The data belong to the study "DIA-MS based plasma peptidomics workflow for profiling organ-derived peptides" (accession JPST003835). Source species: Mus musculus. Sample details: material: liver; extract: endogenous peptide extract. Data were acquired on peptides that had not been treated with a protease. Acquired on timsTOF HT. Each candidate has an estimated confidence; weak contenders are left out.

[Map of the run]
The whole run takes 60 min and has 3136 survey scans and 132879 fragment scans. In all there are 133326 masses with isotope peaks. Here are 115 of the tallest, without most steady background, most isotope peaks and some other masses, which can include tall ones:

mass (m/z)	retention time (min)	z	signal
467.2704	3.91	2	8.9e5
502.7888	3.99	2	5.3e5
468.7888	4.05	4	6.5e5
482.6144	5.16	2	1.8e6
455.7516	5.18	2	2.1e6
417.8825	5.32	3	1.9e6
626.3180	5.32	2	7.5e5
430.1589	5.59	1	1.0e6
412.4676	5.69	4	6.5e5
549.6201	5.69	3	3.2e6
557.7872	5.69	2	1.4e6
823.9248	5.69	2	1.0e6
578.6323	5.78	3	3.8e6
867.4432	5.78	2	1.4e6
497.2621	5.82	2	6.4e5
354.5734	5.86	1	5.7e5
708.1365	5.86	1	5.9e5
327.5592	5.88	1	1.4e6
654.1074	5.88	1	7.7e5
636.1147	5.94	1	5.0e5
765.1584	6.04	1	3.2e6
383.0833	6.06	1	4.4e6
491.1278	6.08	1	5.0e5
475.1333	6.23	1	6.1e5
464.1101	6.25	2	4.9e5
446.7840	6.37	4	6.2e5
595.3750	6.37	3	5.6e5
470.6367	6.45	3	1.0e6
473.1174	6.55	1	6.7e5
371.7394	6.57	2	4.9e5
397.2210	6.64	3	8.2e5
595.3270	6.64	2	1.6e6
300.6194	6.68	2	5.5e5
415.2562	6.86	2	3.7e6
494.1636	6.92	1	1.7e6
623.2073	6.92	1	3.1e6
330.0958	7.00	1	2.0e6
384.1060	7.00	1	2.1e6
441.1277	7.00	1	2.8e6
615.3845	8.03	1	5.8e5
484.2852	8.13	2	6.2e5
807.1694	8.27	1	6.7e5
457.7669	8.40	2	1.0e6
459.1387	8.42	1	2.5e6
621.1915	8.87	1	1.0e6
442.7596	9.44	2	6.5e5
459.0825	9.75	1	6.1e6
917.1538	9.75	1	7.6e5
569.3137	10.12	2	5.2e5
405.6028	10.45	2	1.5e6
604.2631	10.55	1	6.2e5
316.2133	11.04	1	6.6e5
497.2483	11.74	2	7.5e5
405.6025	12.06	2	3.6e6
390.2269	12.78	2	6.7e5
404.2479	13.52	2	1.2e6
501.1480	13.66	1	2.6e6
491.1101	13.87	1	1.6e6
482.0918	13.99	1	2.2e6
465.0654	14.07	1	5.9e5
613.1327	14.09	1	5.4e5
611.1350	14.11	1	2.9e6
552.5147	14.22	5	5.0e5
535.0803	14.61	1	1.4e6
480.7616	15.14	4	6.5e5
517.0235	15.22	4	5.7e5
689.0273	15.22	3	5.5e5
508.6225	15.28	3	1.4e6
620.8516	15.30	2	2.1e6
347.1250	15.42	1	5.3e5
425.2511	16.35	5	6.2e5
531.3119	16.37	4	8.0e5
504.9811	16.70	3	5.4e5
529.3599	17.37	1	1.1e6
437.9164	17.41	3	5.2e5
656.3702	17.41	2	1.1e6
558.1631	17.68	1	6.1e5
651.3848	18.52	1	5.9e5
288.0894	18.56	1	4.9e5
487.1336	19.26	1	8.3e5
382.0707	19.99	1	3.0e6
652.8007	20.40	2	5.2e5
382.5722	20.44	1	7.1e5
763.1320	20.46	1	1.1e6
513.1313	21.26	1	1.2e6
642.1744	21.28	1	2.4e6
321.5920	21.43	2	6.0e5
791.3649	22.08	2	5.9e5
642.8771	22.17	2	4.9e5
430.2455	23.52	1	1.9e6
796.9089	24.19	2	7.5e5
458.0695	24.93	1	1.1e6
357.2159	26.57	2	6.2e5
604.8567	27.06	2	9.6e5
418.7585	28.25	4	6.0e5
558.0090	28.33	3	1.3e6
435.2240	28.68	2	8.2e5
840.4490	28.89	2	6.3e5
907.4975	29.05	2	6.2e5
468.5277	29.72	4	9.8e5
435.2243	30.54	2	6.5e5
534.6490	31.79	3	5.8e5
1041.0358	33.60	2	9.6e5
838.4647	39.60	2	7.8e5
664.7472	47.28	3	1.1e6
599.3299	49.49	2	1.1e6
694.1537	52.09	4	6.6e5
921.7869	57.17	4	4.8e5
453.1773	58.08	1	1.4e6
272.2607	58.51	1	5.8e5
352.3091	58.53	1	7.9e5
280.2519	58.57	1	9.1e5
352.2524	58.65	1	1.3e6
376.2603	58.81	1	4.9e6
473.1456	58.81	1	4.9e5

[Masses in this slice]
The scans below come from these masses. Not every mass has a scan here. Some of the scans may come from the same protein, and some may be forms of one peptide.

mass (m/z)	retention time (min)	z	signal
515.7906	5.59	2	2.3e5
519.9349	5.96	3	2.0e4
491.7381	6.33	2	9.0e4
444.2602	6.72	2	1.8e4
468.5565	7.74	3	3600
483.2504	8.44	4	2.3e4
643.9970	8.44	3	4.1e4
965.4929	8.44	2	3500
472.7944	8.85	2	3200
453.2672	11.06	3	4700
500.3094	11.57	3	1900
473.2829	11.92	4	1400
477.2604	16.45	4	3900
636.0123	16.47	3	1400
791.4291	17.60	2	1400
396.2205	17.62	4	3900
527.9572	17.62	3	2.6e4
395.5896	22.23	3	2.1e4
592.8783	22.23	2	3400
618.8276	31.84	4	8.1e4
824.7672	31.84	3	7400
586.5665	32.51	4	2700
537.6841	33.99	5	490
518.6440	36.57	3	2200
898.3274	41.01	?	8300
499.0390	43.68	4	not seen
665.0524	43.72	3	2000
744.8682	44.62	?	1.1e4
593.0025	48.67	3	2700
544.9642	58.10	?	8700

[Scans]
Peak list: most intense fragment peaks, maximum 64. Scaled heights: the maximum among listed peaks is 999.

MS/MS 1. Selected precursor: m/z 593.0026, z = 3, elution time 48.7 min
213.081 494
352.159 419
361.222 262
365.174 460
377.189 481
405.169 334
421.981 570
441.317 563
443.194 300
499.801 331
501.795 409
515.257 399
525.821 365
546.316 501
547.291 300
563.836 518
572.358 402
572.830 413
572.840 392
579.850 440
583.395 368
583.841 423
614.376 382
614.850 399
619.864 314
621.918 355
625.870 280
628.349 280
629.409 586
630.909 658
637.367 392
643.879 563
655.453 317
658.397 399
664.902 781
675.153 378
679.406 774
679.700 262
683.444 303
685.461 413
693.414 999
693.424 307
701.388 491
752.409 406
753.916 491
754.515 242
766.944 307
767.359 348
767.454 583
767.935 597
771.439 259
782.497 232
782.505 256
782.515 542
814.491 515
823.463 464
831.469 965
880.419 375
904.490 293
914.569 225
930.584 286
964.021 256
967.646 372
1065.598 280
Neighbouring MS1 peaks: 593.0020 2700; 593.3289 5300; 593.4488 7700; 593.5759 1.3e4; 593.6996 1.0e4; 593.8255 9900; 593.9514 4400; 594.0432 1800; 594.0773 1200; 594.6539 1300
Possible identities:
1) AKLKEIVTNFLAGFEP [almost certain]
Peak identities:
| m/z | ion |
|---|---|
| 441.32 | b(4) |
| 563.84 | b(10)-H2O++ |
| 572.84 | b(10)++ |
| 655.45 | a(6) |
| 664.90 | b(12)++ |
| 683.44 | b(6) |
| 693.41 | b(13)++ |
| 754.52 | a(7) |
| 766.94 | b(14)++ |
| 782.52 | b(7) |
| 831.47 | b(15)++ |

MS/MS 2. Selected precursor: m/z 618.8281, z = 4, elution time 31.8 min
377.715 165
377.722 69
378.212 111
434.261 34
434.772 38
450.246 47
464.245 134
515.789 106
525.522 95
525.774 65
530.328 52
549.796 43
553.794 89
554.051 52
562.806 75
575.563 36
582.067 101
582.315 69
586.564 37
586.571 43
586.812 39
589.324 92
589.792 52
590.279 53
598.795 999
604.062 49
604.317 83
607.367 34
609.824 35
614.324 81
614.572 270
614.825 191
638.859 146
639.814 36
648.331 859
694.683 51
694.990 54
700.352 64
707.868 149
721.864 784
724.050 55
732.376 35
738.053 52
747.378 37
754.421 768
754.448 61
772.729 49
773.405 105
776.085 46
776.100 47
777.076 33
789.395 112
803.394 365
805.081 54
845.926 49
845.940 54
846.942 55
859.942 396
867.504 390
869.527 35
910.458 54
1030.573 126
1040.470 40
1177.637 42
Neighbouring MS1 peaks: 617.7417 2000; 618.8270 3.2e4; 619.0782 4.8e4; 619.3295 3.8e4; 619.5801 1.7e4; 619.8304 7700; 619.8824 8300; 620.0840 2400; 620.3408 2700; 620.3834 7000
Possible identities:
1) RPPGREAYPGDVFYLHSRLLE [almost certain]
Peak identities:
| m/z | ion |
|---|---|
| 377.72 | y(6)++ |
| 434.26 | y(7)++ |
| 464.25 | b(8)++ |
| 515.79 | y(8)++ |
| 530.33 | y(4) |
| 589.32 | y(9)++ |
| 589.79 | b(11)-H2O++ |
| 590.28 | b(11)-NH3++ |
| 598.80 | b(11)++ |
| 614.32 | parent-H2O++++ |
| 614.57 | parent-NH3++++ |
| 614.83 | parent-NH3++++ M+1 |
| 638.86 | y(10)++ |
| 639.81 | b(12)-NH3++ |
| 648.33 | b(12)++ |
| 700.35 | b(18)+++ |
| 721.86 | b(13)++ |
| 738.05 | b(19)+++ |
| 754.42 | y(6) |
| 772.73 | y(20)+++ |
| 773.41 | y(13)++ |
| 803.39 | b(14)++ |
| 845.94 | y(14)-H2O++ |
| 859.94 | b(15)++ |
| 867.50 | y(7) |
| 910.46 | b(8)-NH3 |
| 1030.57 | y(8) |
| 1177.64 | y(9) |

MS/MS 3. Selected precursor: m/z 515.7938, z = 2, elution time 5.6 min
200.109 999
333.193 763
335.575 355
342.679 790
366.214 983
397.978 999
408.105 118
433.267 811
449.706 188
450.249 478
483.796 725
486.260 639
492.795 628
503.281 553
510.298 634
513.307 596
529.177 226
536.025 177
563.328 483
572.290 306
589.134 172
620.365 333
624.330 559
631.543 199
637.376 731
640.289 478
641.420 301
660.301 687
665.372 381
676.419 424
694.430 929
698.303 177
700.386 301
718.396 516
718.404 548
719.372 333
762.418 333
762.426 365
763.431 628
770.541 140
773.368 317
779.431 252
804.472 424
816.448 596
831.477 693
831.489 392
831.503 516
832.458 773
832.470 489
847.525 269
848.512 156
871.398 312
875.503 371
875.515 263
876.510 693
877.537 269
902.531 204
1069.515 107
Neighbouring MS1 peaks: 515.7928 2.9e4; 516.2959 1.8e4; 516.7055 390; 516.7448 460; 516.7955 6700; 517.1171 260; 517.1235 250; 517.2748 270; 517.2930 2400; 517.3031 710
Possible identities:
1) AQLKSHPIH [almost certain]
Peak identities:
| m/z | ion |
|---|---|
| 333.19 | b(6)++ |
| 366.21 | y(3) |
| 450.25 | KSHP internal |
| 503.28 | y(4) |
| 510.30 | b(5)-H2O |
| 572.29 | y(5)-H2O |
| 637.38 | a(6) |
| 665.37 | b(6) |
| 700.39 | y(6)-H2O |
| 718.40 | y(6) |
| 762.43 | b(7) |
| 831.49 | y(7) |
| 875.52 | b(8) |

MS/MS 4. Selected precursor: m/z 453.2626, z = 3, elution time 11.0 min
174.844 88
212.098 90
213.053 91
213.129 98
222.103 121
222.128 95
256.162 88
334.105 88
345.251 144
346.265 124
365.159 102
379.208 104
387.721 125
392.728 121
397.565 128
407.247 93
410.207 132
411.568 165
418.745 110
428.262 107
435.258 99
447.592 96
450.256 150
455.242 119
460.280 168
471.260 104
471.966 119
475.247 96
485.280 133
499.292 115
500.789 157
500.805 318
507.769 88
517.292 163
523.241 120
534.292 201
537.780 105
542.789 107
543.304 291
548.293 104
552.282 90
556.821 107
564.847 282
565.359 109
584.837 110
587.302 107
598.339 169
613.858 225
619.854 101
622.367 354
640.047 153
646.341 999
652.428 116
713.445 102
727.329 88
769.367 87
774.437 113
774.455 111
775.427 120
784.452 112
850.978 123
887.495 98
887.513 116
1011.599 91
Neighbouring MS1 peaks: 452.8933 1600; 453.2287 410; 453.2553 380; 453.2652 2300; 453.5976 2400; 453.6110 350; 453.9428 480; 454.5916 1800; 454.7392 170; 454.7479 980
Possible identities:
1) NDKLIKEGDVVK [almost certain]
Peak identities:
| m/z | ion |
|---|---|
| 213.05 | b(2)-NH3 |
| 222.13 | y(4)-NH3++ |
| 345.25 | y(3) |
| 379.21 | y(7)-NH3++ |
| 387.72 | y(7)++ |
| 435.26 | y(8)-H2O++ |
| 447.59 | parent-NH3+++ |
| 460.28 | y(4) |
| 471.26 | b(4) |
| 499.29 | y(5)-H2O |
| 500.81 | y(9)++ |
| 517.29 | y(5) |
| 548.29 | b(10)-NH3++ |
| 564.85 | y(10)++ |
| 613.86 | y(11)-NH3++ |
| 622.37 | y(11)++ |
| 646.34 | y(6) |
| 774.44 | y(7) |
| 887.51 | y(8) |

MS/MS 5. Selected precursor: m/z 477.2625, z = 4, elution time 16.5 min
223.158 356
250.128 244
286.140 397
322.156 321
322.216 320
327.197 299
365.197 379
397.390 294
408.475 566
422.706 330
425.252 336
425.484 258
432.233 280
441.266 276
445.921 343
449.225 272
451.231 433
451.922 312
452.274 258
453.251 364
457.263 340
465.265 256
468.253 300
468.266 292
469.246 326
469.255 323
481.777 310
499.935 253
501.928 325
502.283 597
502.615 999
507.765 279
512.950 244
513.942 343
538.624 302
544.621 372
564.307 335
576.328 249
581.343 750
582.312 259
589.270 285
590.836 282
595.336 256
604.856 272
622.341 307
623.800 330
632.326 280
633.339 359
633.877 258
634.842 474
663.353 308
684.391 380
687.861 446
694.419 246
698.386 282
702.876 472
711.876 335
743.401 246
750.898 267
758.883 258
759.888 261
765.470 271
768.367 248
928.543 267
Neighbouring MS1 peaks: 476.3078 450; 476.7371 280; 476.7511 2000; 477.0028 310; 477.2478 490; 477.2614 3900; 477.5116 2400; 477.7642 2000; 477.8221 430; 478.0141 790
Possible identities:
1) KTTHLIAKEEMIHNLQ [highly likely]
Peak identities:
| m/z | ion |
|---|---|
| 451.23 | b(4)-NH3 |
| 468.25 | b(4) |
| 564.31 | b(5)-NH3 |
| 576.33 | b(10)++ |
| 581.34 | b(5) |
| 633.34 | b(11)-NH3++ |
| 663.35 | y(11)++ |
| 694.42 | b(6) |
| 698.39 | b(12)++ |
| 765.47 | b(7) |

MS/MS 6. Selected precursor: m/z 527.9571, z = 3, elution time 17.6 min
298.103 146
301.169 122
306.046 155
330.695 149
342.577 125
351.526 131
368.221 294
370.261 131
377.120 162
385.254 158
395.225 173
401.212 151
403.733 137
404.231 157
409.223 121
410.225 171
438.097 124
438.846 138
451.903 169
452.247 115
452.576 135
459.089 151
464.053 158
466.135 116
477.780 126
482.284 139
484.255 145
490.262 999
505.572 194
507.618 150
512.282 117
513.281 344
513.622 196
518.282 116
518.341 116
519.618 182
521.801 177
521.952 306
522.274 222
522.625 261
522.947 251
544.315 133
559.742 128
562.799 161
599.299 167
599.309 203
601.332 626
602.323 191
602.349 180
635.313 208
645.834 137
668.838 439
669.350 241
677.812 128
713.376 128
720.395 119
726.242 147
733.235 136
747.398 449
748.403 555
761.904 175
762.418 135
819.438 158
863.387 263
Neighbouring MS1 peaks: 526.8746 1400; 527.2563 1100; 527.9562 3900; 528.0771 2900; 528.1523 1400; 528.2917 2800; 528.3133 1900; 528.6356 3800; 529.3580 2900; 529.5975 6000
Possible identities:
1) RVRSYTAFSERPL [highly likely]
Peak identities:
| m/z | ion |
|---|---|
| 301.17 | y(5)++ |
| 385.25 | y(3) |
| 401.21 | y(7)-H2O++ |
| 409.22 | b(7)-NH3++ |
| 410.23 | y(7)++ |
| 482.28 | b(4)-NH3 |
| 521.95 | parent-H2O+++ |
| 522.27 | parent-NH3+++ |
| 599.31 | b(10)++ |
| 601.33 | y(5) |
| 668.84 | b(11)-NH3++ |
| 713.38 | y(12)++ |
| 748.40 | y(6) |
| 819.44 | y(7) |

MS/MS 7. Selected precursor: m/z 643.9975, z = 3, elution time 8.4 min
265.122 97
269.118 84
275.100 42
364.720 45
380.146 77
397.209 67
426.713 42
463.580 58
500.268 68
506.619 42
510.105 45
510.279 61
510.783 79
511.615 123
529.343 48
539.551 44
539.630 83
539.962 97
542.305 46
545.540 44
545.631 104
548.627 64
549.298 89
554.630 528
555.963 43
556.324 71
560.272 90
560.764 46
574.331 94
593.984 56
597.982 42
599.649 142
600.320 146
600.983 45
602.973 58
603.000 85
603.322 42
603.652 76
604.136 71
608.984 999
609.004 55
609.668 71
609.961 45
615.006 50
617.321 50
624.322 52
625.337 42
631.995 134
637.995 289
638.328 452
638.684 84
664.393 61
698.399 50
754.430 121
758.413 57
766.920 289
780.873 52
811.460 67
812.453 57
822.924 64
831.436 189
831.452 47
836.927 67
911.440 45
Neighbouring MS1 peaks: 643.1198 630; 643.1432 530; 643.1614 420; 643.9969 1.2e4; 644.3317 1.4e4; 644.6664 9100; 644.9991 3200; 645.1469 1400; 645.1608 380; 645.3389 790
Possible identities:
1) EKLRHFHAKFTHEYS [almost certain]
Peak identities:
| m/z | ion |
|---|---|
| 269.12 | y(2) |
| 380.15 | y(3)-H2O |
| 510.28 | b(8)++ |
| 560.27 | y(9)++ |
| 574.33 | b(9)++ |
| 600.98 | y(14)+++ |
| 638.00 | parent-H2O+++ |
| 638.33 | parent-NH3+++ |
| 664.39 | b(5) |
| 698.40 | b(11)++ |
| 758.41 | b(12)-NH3++ |
| 766.92 | b(12)++ |
| 811.46 | b(6) |
| 822.92 | b(13)-NH3++ |
| 831.44 | b(13)++ |
| 836.93 | y(13)++ |
| 911.44 | y(7) |

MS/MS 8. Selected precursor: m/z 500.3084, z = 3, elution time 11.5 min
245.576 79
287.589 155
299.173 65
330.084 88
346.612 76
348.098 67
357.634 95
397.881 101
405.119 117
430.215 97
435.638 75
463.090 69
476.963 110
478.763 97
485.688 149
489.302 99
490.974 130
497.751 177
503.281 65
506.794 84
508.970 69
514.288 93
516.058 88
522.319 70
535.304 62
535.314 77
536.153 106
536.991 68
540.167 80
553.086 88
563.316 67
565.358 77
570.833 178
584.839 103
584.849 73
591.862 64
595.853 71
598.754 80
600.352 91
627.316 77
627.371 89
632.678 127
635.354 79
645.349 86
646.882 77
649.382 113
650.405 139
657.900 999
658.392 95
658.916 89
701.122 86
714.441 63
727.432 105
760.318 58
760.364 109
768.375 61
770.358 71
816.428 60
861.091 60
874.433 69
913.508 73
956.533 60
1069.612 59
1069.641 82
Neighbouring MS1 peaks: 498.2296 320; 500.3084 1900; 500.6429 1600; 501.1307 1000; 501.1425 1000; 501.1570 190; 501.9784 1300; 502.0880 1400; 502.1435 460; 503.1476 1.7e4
Possible identities:
1) AIGQKRSTVAQLVK [highly likely]
Peak identities:
| m/z | ion |
|---|---|
| 299.17 | IGQ internal |
| 506.79 | b(10)++ |
| 565.36 | y(10)++ |
| 570.83 | b(11)++ |
| 627.37 | b(12)++ |
| 649.38 | y(12)-NH3++ |
| 657.90 | y(12)++ |
| 714.44 | y(13)++ |

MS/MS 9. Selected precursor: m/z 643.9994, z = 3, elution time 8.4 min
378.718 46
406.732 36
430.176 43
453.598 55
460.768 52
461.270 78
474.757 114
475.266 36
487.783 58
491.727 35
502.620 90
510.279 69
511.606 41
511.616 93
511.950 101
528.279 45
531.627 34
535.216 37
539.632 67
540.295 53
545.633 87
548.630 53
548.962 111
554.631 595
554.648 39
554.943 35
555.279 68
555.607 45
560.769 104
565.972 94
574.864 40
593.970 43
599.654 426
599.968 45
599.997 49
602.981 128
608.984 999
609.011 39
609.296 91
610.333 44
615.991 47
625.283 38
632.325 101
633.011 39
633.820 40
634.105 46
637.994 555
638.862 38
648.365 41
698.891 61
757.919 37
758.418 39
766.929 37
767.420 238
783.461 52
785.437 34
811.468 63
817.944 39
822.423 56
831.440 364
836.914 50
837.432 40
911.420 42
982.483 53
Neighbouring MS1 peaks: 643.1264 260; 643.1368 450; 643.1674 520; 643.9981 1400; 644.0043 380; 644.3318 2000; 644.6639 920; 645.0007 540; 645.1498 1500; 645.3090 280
The same precursor as scan 7 and at about the same time. The peaks in common include that scan's b(6), b(8)++, b(12)++, b(13)++, y(7) and y(13)++.
Possible identities:
1) EKLRHFHAKFTHEYS [almost certain]
Peak identities:
| m/z | ion |
|---|---|
| 474.76 | b(7)++ |
| 491.73 | y(8)++ |
| 510.28 | b(8)++ |
| 535.22 | y(4) |
| 625.28 | y(10)-NH3++ |
| 637.99 | parent-H2O+++ |
| 638.86 | b(10)-H2O++ |
| 757.92 | b(12)-H2O++ |
| 758.42 | b(12)-H2O++ M+1 |
| 766.93 | b(12)++ |
| 783.46 | a(6) |
| 811.47 | b(6) |
| 822.42 | b(13)-H2O++ |
| 831.44 | b(13)++ |
| 836.91 | y(13)++ |
| 911.42 | y(7) |

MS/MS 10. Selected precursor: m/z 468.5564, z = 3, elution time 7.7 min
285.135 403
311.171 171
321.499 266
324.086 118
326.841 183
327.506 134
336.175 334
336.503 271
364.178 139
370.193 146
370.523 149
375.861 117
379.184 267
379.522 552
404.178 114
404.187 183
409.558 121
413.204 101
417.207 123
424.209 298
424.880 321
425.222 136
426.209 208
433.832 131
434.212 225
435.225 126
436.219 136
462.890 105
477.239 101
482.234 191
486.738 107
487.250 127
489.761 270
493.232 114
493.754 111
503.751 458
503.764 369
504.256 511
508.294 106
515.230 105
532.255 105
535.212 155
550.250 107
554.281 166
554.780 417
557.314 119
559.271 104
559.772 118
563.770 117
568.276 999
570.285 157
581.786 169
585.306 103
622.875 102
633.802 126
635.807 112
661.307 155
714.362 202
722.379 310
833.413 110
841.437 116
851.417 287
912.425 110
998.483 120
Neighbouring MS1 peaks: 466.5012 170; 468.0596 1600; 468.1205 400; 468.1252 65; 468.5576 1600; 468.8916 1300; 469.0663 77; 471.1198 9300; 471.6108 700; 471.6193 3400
Relative to scan 7, the neutral mass is about 526.32 Da lighter. Shifted by that mass, divided by the ion's charge: scan 7's b(6) to 285.14 (b(2) here), b(9)++ to 311.17 (b(5)++ here), b(12)++ to 503.75 (b(8)++ here), b(13)++ to 568.28 (b(9)++ here).
Possible identities:
1) HFHAKFTHEYS [almost certain]
Peak identities:
| m/z | ion |
|---|---|
| 285.14 | b(2) |
| 311.17 | b(5)++ |
| 404.19 | b(3)-H2O |
| 435.23 | b(7)++ |
| 493.23 | b(4) |
| 503.75 | b(8)++ |
| 504.26 | b(8)++ M+1 |
| 515.23 | FTHE internal |
| 535.21 | y(4) |
| 559.27 | b(9)-H2O++ |
| 559.77 | b(9)-NH3++ |
| 568.28 | b(9)++ |
| 633.80 | y(10)++ |
| 851.42 | b(7)-H2O |

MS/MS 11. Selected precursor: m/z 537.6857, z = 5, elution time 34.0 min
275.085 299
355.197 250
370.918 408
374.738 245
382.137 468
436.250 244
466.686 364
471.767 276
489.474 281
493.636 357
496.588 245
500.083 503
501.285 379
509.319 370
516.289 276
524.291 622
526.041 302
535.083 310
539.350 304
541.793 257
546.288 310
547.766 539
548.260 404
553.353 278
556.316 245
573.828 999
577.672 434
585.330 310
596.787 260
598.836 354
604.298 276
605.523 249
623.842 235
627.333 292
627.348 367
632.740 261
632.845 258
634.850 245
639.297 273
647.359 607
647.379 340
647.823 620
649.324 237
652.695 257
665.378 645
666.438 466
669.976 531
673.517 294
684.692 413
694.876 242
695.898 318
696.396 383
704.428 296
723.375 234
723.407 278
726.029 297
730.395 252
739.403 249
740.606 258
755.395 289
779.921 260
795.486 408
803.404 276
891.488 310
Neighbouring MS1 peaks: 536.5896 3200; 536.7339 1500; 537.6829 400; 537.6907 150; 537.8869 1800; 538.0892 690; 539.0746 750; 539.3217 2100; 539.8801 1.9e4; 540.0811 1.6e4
Possible identities:
1) KWWDNLNHLSPFVDHEKIHRL [highly likely]
Peak identities:
| m/z | ion |
|---|---|
| 382.14 | DHE internal |
| 524.29 | y(8)++ |
| 547.77 | b(8)++ |
| 573.83 | y(9)++ |
| 647.36 | y(10)++ |
| 647.82 | b(10)++ |
| 666.44 | y(5) |
| 730.40 | y(12)-H2O++ |
| 739.40 | y(12)++ |
| 795.49 | y(6) |

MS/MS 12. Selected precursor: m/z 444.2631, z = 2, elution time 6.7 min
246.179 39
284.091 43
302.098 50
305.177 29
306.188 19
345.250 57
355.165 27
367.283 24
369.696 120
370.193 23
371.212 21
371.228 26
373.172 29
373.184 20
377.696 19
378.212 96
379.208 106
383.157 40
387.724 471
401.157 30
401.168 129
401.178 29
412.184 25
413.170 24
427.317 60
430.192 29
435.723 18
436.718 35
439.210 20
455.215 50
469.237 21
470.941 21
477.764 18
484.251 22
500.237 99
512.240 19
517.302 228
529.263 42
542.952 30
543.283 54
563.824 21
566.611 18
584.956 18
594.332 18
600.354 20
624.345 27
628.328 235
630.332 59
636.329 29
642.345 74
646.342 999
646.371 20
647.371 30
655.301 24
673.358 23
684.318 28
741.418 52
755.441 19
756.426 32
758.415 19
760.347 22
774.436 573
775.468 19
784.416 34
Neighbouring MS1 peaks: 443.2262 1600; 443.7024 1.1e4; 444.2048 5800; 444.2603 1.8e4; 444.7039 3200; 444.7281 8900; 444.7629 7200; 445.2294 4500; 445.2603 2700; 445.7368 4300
Compared with scan 4, this peptide measures about 470.25 Da lighter. The peaks in common include scan 4's y(3), y(5), y(6), y(7) and y(7)++.
Possible identities:
1) IKEGDVVK [almost certain]
Peak identities:
| m/z | ion |
|---|---|
| 246.18 | y(2) |
| 302.10 | EGD internal |
| 345.25 | y(3) |
| 371.21 | b(7)++ |
| 371.23 | b(3) |
| 379.21 | y(7)-NH3++ |
| 387.72 | y(7)++ |
| 401.17 | EGDV internal |
| 430.19 | KEGD internal |
| 517.30 | y(5) |
| 543.28 | b(5) |
| 624.35 | b(6)-H2O |
| 628.33 | y(6)-H2O |
| 642.35 | b(6) |
| 646.34 | y(6) |
| 741.42 | b(7) |
| 756.43 | y(7)-H2O |
| 774.44 | y(7) |

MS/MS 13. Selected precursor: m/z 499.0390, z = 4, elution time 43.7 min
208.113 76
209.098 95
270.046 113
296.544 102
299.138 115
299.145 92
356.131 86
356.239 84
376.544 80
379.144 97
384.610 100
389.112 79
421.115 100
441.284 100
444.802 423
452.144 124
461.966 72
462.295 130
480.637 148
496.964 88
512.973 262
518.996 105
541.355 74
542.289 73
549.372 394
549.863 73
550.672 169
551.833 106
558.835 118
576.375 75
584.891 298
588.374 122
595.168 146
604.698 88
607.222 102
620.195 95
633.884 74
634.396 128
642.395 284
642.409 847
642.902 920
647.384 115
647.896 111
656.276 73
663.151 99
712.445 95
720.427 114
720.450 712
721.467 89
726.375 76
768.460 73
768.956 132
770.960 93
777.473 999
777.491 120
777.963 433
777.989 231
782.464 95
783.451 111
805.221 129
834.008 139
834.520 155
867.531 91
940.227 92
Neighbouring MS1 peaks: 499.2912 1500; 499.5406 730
Possible identities:
1) YYLNGVDALRLKLWLR [highly likely]
Peak identities:
| m/z | ion |
|---|---|
| 299.14 | a(2) |
| 480.64 | y(12)+++ |
| 541.36 | LKLW internal |
| 549.37 | y(8)++ |
| 576.38 | y(9)-NH3++ |
| 584.89 | y(9)++ |
| 642.41 | y(10)++ |
| 720.45 | y(12)++ |
| 768.46 | y(13)-H2O++ |
| 768.96 | y(13)-NH3++ |
| 777.47 | y(13)++ |
| 834.01 | y(14)++ |

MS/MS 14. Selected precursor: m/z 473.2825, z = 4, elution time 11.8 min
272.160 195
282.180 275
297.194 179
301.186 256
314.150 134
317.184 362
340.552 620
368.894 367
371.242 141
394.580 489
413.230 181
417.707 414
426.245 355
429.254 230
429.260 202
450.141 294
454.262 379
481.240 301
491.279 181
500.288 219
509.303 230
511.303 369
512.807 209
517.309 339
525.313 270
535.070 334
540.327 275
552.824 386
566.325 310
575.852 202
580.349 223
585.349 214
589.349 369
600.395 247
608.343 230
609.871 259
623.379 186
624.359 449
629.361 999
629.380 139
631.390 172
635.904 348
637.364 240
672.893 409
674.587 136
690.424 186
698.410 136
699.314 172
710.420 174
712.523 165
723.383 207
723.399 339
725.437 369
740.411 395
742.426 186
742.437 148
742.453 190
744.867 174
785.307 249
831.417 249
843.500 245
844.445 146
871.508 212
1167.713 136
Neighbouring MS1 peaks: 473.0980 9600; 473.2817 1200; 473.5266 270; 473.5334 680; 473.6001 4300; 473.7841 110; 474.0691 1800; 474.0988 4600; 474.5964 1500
Possible identities:
1) RTLHQSKPVTITVQGPK [highly likely]
Peak identities:
| m/z | ion |
|---|---|
| 301.19 | y(3) |
| 371.24 | b(3) |
| 426.25 | b(7)++ |
| 491.28 | b(4)-NH3 |
| 511.30 | y(10)-H2O++ |
| 566.33 | b(10)-NH3++ |
| 575.85 | y(11)-NH3++ |
| 629.36 | y(6) |
| 672.89 | b(12)-H2O++ |
| 723.38 | b(6) |
| 742.45 | y(7) |
| 843.50 | y(8) |
| 1167.71 | y(11) |

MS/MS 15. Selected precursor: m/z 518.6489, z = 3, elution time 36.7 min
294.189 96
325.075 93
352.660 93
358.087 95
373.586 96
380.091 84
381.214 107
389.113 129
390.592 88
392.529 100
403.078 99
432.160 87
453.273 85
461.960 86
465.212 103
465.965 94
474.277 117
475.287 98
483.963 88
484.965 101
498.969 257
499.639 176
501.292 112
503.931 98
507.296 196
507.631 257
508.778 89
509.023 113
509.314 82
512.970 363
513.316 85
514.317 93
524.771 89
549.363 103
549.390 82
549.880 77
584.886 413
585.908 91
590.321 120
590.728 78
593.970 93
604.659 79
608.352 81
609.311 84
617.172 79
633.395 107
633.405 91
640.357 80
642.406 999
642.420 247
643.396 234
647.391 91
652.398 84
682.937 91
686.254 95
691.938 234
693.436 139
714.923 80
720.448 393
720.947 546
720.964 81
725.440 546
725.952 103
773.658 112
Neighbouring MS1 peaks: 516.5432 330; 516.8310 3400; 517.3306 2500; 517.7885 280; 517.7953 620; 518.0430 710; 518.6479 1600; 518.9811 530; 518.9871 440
Relative to scan 13, the neutral mass is about 439.20 Da lighter. Shared peaks include scan 13's y(8)++, y(9)++, y(10)++ and y(12)++.
Possible identities:
1) NGVDALRLKLWLR [almost certain]
Peak identities:
| m/z | ion |
|---|---|
| 294.19 | y(4)++ |
| 474.28 | y(3) |
| 475.29 | b(9)-H2O++ |
| 512.97 | parent-NH3+++ |
| 549.36 | y(8)++ |
| 584.89 | y(9)++ |
| 633.40 | y(10)-H2O++ |
| 642.41 | y(10)++ |
| 682.94 | y(11)-H2O++ |
| 691.94 | y(11)++ |
| 720.45 | y(12)++ |
| 720.95 | y(12)++ M+1 |

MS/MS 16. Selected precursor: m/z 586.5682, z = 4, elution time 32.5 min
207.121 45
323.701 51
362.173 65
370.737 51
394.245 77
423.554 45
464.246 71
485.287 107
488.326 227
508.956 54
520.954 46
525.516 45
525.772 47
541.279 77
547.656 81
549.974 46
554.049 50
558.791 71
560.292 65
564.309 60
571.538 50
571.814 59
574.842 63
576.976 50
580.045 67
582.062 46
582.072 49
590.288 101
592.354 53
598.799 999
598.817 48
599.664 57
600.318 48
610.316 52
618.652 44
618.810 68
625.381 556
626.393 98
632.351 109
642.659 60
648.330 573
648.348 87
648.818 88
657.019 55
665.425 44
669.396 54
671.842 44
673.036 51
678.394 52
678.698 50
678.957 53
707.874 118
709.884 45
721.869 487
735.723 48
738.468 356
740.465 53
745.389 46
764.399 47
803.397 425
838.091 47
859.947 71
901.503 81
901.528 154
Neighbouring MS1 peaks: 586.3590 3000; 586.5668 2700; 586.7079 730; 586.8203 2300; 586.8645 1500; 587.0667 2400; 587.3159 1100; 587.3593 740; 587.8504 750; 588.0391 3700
Against scan 2, the neutral mass is about 129.04 Da lighter. The peaks in common include scan 2's b(8)++, b(11)++, b(12)++, b(13)++, b(14)++ and b(15)++. Moved by the same mass: scan 2's y(6) to 625.38 (y(5) here), y(7) to 738.47 (y(6) here), y(8) to 901.53 (y(7) here).
Possible identities:
1) RPPGREAYPGDVFYLHSRLL [highly likely]
Peak identities:
| m/z | ion |
|---|---|
| 362.17 | DVF internal |
| 464.25 | b(8)++ |
| 488.33 | y(4) |
| 541.28 | b(10)++ |
| 582.06 | parent-H2O++++ |
| 590.29 | b(11)-NH3++ |
| 598.80 | b(11)++ |
| 625.38 | y(5) |
| 648.33 | b(12)++ |
| 721.87 | b(13)++ |
| 738.47 | y(6) |
| 803.40 | b(14)++ |
| 859.95 | b(15)++ |
| 901.53 | y(7) |

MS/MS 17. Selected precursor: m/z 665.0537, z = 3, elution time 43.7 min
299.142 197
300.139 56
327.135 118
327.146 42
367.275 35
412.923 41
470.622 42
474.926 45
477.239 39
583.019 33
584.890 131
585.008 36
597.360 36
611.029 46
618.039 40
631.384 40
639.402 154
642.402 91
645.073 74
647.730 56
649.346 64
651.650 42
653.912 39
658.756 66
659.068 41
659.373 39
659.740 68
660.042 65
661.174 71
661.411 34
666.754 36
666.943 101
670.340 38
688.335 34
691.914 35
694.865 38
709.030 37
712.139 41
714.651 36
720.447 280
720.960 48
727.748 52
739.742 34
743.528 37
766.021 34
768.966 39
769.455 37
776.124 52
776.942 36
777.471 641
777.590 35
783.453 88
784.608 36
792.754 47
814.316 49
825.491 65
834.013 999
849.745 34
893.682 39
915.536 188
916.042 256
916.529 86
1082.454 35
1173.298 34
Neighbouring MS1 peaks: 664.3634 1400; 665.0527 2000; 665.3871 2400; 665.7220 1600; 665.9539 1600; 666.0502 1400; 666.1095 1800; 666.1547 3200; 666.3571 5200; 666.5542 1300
Same neutral mass as scan 13, in a different charge state and at about the same time. The peaks in common include scan 13's y(9)++, y(10)++, y(12)++, y(13)++ and y(14)++.
Possible identities:
1) YYLNGVDALRLKLWLR [highly likely]
Peak identities:
| m/z | ion |
|---|---|
| 299.14 | a(2) |
| 327.14 | b(2) |
| 584.89 | y(9)++ |
| 642.40 | y(10)++ |
| 659.37 | parent-NH3+++ |
| 720.45 | y(12)++ |
| 777.47 | y(13)++ |
| 825.49 | y(14)-NH3++ |
| 834.01 | y(14)++ |
| 915.54 | y(15)++ |
| 916.04 | y(15)++ M+1 |

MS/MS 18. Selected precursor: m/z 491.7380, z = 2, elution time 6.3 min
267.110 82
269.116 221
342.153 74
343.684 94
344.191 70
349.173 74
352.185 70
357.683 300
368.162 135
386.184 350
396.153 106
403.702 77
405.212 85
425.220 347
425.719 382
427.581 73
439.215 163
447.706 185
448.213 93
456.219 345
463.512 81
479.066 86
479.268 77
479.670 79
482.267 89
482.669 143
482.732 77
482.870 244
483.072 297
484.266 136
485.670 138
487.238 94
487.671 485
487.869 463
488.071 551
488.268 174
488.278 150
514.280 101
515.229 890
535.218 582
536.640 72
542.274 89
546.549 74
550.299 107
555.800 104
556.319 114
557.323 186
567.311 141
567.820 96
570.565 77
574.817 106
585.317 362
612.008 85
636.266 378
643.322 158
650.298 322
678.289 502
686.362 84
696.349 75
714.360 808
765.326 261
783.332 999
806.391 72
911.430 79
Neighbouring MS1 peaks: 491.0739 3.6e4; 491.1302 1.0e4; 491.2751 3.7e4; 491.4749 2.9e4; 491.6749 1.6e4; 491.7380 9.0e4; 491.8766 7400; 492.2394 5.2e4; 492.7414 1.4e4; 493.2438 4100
Relative to scan 7, the neutral mass is about 947.51 Da lighter. Recurring here: scan 7's y(2) and y(7). Moved by the same mass, divided by the ion's charge: that scan's b(13)++ to 357.68 (b(6)++ here).
Possible identities:
1) AKFTHEYS [almost certain]
Peak identities:
| m/z | ion |
|---|---|
| 269.12 | y(2) |
| 349.17 | b(6)-NH3++ |
| 357.68 | b(6)++ |
| 386.18 | FTH internal |
| 439.22 | b(7)++ |
| 447.71 | y(7)-NH3++ |
| 456.22 | y(7)++ |
| 482.73 | parent-H2O++ |
| 514.28 | KFTH internal |
| 515.23 | FTHE internal |
| 535.22 | y(4) |
| 557.32 | a(5) |
| 567.31 | b(5)-H2O |
| 585.32 | b(5) |
| 636.27 | y(5) |
| 686.36 | a(6) |
| 696.35 | b(6)-H2O |
| 714.36 | b(6) |
| 765.33 | y(6)-H2O |
| 783.33 | y(6) |
| 911.43 | y(7) |

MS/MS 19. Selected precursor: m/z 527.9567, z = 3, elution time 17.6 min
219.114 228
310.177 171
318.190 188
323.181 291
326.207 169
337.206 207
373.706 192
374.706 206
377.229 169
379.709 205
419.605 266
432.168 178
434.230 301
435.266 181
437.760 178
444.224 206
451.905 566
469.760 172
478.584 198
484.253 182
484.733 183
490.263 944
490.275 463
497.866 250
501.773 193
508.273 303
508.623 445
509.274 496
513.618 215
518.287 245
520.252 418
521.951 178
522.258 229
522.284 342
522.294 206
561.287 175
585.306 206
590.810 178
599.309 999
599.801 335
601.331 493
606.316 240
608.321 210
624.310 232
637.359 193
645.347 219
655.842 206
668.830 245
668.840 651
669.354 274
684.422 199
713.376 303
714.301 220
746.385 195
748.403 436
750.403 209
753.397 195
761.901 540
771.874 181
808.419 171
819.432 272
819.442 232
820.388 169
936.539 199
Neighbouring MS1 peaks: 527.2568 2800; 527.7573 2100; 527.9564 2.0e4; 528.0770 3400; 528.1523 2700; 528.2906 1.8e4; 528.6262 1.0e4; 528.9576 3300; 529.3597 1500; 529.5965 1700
The same precursor as scan 6 and at about the same time. Shared peaks include scan 6's b(10)++, y(5), y(6), y(7) and y(12)++.
Possible identities:
1) RVRSYTAFSERPL [highly likely]
Peak identities:
| m/z | ion |
|---|---|
| 323.18 | b(5)-NH3++ |
| 373.71 | b(6)-NH3++ |
| 374.71 | y(6)++ |
| 520.25 | FSER internal |
| 521.95 | parent-H2O+++ |
| 522.28 | parent-NH3+++ |
| 599.31 | b(10)++ |
| 601.33 | y(5) |
| 645.35 | b(5)-NH3 |
| 668.84 | b(11)-NH3++ |
| 713.38 | y(12)++ |
| 746.39 | b(6)-NH3 |
| 748.40 | y(6) |
| 819.43 | y(7) |

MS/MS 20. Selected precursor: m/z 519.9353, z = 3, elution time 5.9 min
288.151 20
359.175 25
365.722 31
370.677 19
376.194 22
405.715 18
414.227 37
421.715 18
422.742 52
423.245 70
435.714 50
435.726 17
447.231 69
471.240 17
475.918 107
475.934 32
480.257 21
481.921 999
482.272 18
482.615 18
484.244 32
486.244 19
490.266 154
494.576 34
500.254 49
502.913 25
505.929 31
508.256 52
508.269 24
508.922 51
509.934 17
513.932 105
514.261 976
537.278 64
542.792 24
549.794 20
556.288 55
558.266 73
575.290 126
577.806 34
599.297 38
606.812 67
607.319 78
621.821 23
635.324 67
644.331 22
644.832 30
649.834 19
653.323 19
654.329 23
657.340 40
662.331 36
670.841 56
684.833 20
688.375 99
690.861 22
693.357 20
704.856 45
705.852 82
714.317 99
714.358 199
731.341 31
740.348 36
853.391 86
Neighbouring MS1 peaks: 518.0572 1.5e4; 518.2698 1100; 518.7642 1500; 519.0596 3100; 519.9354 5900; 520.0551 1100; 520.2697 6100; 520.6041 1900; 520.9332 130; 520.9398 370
Possible identities:
1) (ac)-ASQRNDRIQASRN [almost certain]
Peak identities:
| m/z | ion |
|---|---|
| 288.15 | y(5)++ |
| 376.19 | y(3) |
| 414.23 | y(7)-NH3++ |
| 422.74 | y(7)++ |
| 435.71 | b(7)++ |
| 447.23 | y(4) |
| 480.26 | y(8)++ |
| 486.24 | SQRN internal |
| 513.93 | parent-H2O+++ |
| 514.26 | parent-NH3+++ |
| 537.28 | y(9)++ |
| 556.29 | b(9)++ |
| 558.27 | y(5)-NH3 |
| 575.29 | y(5) |
| 599.30 | b(5) |
| 606.81 | y(10)-NH3++ |
| 607.32 | y(10)-NH3++ M+1 |
| 635.32 | b(11)++ |
| 670.84 | y(11)-NH3++ |
| 688.38 | y(6) |
| 704.86 | b(12)-NH3++ |
| 714.32 | b(6) |
| 714.36 | y(12)-NH3++ |
| 853.39 | b(7)-NH3 |

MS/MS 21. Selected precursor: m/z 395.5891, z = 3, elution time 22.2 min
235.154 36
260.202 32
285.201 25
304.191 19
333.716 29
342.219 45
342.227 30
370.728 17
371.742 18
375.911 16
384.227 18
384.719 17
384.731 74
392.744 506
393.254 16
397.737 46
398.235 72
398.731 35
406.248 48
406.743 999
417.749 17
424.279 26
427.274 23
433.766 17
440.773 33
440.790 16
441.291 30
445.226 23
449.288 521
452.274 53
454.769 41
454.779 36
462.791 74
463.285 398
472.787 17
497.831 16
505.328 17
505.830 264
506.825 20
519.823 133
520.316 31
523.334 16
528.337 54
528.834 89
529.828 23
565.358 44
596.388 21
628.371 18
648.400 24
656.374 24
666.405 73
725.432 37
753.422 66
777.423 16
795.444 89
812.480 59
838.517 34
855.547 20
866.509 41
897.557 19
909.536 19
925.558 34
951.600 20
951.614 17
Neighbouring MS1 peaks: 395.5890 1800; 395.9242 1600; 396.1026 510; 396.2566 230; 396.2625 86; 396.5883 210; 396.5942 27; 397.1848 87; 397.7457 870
Possible identities:
1) RGVRLTELLK [almost certain]
Peak identities:
| m/z | ion |
|---|---|
| 235.15 | b(4)++ |
| 260.20 | y(2) |
| 285.20 | a(3) |
| 342.22 | b(6)++ |
| 397.74 | b(7)-H2O++ |
| 398.24 | b(7)-NH3++ |
| 406.74 | b(7)++ |
| 452.27 | b(4)-NH3 |
| 454.77 | b(8)-NH3++ |
| 463.29 | b(8)++ |
| 505.83 | y(9)-H2O++ |
| 519.82 | b(9)++ |
| 565.36 | b(5)-NH3 |
| 666.41 | b(6)-NH3 |
| 795.44 | b(7)-NH3 |
| 812.48 | b(7) |
| 925.56 | b(8) |

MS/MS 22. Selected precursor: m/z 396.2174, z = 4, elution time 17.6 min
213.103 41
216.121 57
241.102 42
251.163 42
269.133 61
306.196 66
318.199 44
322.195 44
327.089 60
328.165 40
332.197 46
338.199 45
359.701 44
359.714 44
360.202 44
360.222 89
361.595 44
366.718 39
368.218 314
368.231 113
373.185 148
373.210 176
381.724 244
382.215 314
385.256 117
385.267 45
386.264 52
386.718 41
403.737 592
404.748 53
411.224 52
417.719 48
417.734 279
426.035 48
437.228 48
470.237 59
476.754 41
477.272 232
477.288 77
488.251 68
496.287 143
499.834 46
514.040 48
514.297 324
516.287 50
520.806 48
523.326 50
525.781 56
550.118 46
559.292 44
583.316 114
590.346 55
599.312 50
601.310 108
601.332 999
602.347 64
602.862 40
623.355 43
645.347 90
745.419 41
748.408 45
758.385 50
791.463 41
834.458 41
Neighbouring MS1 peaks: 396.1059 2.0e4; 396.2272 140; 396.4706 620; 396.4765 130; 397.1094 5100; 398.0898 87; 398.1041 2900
The same neutral mass as scan 19, in a different charge state and at about the same time. Shared peaks include scan 19's b(10)++, y(5) and y(6).
Possible identities:
1) RVRSYTAFSERPL [highly likely]
Peak identities:
| m/z | ion |
|---|---|
| 368.23 | y(3)-NH3 |
| 373.19 | SER internal |
| 373.21 | b(6)-H2O++ |
| 382.22 | b(6)++ |
| 385.26 | y(3) |
| 417.73 | b(7)++ |
| 470.24 | SERP internal |
| 496.29 | y(4)-H2O |
| 514.30 | y(4) |
| 525.78 | b(9)-H2O++ |
| 583.32 | y(5)-H2O |
| 599.31 | b(10)++ |
| 601.33 | y(5) |
| 645.35 | b(5)-NH3 |
| 745.42 | b(6)-H2O |
| 748.41 | y(6) |
| 834.46 | b(7) |

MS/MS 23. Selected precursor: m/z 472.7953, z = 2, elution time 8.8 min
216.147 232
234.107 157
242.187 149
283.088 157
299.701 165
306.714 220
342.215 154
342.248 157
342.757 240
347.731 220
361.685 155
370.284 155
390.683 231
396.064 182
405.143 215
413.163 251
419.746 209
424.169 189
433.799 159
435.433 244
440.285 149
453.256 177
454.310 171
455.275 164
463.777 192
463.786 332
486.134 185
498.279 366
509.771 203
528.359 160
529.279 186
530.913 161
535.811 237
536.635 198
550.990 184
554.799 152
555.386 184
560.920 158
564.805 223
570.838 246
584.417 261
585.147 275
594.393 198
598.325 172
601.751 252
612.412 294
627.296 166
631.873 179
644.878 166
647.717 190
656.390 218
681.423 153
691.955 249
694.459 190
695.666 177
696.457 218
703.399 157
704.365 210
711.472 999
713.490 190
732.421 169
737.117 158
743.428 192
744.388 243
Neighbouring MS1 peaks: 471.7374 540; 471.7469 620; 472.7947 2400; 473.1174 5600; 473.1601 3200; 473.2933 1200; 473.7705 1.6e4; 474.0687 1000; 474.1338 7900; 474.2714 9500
Possible identities: unknown

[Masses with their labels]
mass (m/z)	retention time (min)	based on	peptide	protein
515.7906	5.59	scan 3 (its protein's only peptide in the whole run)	AQLKSHPIH	Vnn1 (rests on one peptide)
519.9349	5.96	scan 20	(ac)-ASQRNDRIQASRN	Gpt
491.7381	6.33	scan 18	AKFTHEYS	Gpt
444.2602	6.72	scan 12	IKEGDVVK	Atp5f1a
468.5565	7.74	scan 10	HFHAKFTHEYS	Gpt
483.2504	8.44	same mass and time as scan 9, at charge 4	EKLRHFHAKFTHEYS	Gpt
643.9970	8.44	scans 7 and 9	EKLRHFHAKFTHEYS	Gpt
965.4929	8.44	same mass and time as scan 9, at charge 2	EKLRHFHAKFTHEYS	Gpt
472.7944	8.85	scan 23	not assigned	-
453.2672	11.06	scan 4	NDKLIKEGDVVK	Atp5f1a
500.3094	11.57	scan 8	AIGQKRSTVAQLVK	Atp5f1a
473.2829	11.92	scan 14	RTLHQSKPVTITVQGPK	Fcgr2
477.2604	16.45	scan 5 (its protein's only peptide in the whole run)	KTTHLIAKEEMIHNLQ	Psmd12 (rests on one peptide)
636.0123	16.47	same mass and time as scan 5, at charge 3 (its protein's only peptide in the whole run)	KTTHLIAKEEMIHNLQ	Psmd12 (rests on one peptide)
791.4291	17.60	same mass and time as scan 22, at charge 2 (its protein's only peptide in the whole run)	RVRSYTAFSERPL	Fbxo9 (rests on one peptide)
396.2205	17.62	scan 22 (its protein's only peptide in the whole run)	RVRSYTAFSERPL	Fbxo9 (rests on one peptide)
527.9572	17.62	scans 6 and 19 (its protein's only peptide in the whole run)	RVRSYTAFSERPL	Fbxo9 (rests on one peptide)
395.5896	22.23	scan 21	RGVRLTELLK	Atp5f1a
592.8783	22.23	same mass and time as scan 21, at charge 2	RGVRLTELLK	Atp5f1a
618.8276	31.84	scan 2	RPPGREAYPGDVFYLHSRLLE	Atp5f1a
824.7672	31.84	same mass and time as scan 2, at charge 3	RPPGREAYPGDVFYLHSRLLE	Atp5f1a
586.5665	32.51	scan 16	RPPGREAYPGDVFYLHSRLL	Atp5f1a
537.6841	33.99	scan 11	KWWDNLNHLSPFVDHEKIHRL	Idi1
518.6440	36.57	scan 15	NGVDALRLKLWLR	Naa30
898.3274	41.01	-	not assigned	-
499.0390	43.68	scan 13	YYLNGVDALRLKLWLR	Naa30
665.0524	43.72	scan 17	YYLNGVDALRLKLWLR	Naa30
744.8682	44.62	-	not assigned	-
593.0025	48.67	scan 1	AKLKEIVTNFLAGFEP	Atp5f1a
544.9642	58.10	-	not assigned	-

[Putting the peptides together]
- Scans 1, 2, 4, 8, 12, 16 and 21: 7 peptides of ATP synthase F(1) complex subunit alpha, mitochondrial (Atp5f1a, Q03265). These scans cover residues 121-132, 248-261, 330-350, 463-472 and 538-553 of its 553 residues.
- Scans 7, 9, 10, 18 and 20: 4 peptides of Alanine aminotransferase 1 (Gpt, Q8QZR5). These scans cover residues 2-14 and 482-496 of its 496 residues.
- Scans 13, 15 and 17: 2 peptides of N-alpha-acetyltransferase 30 (Naa30, Q8CES0). These scans cover residues 349-364 of its 364 residues.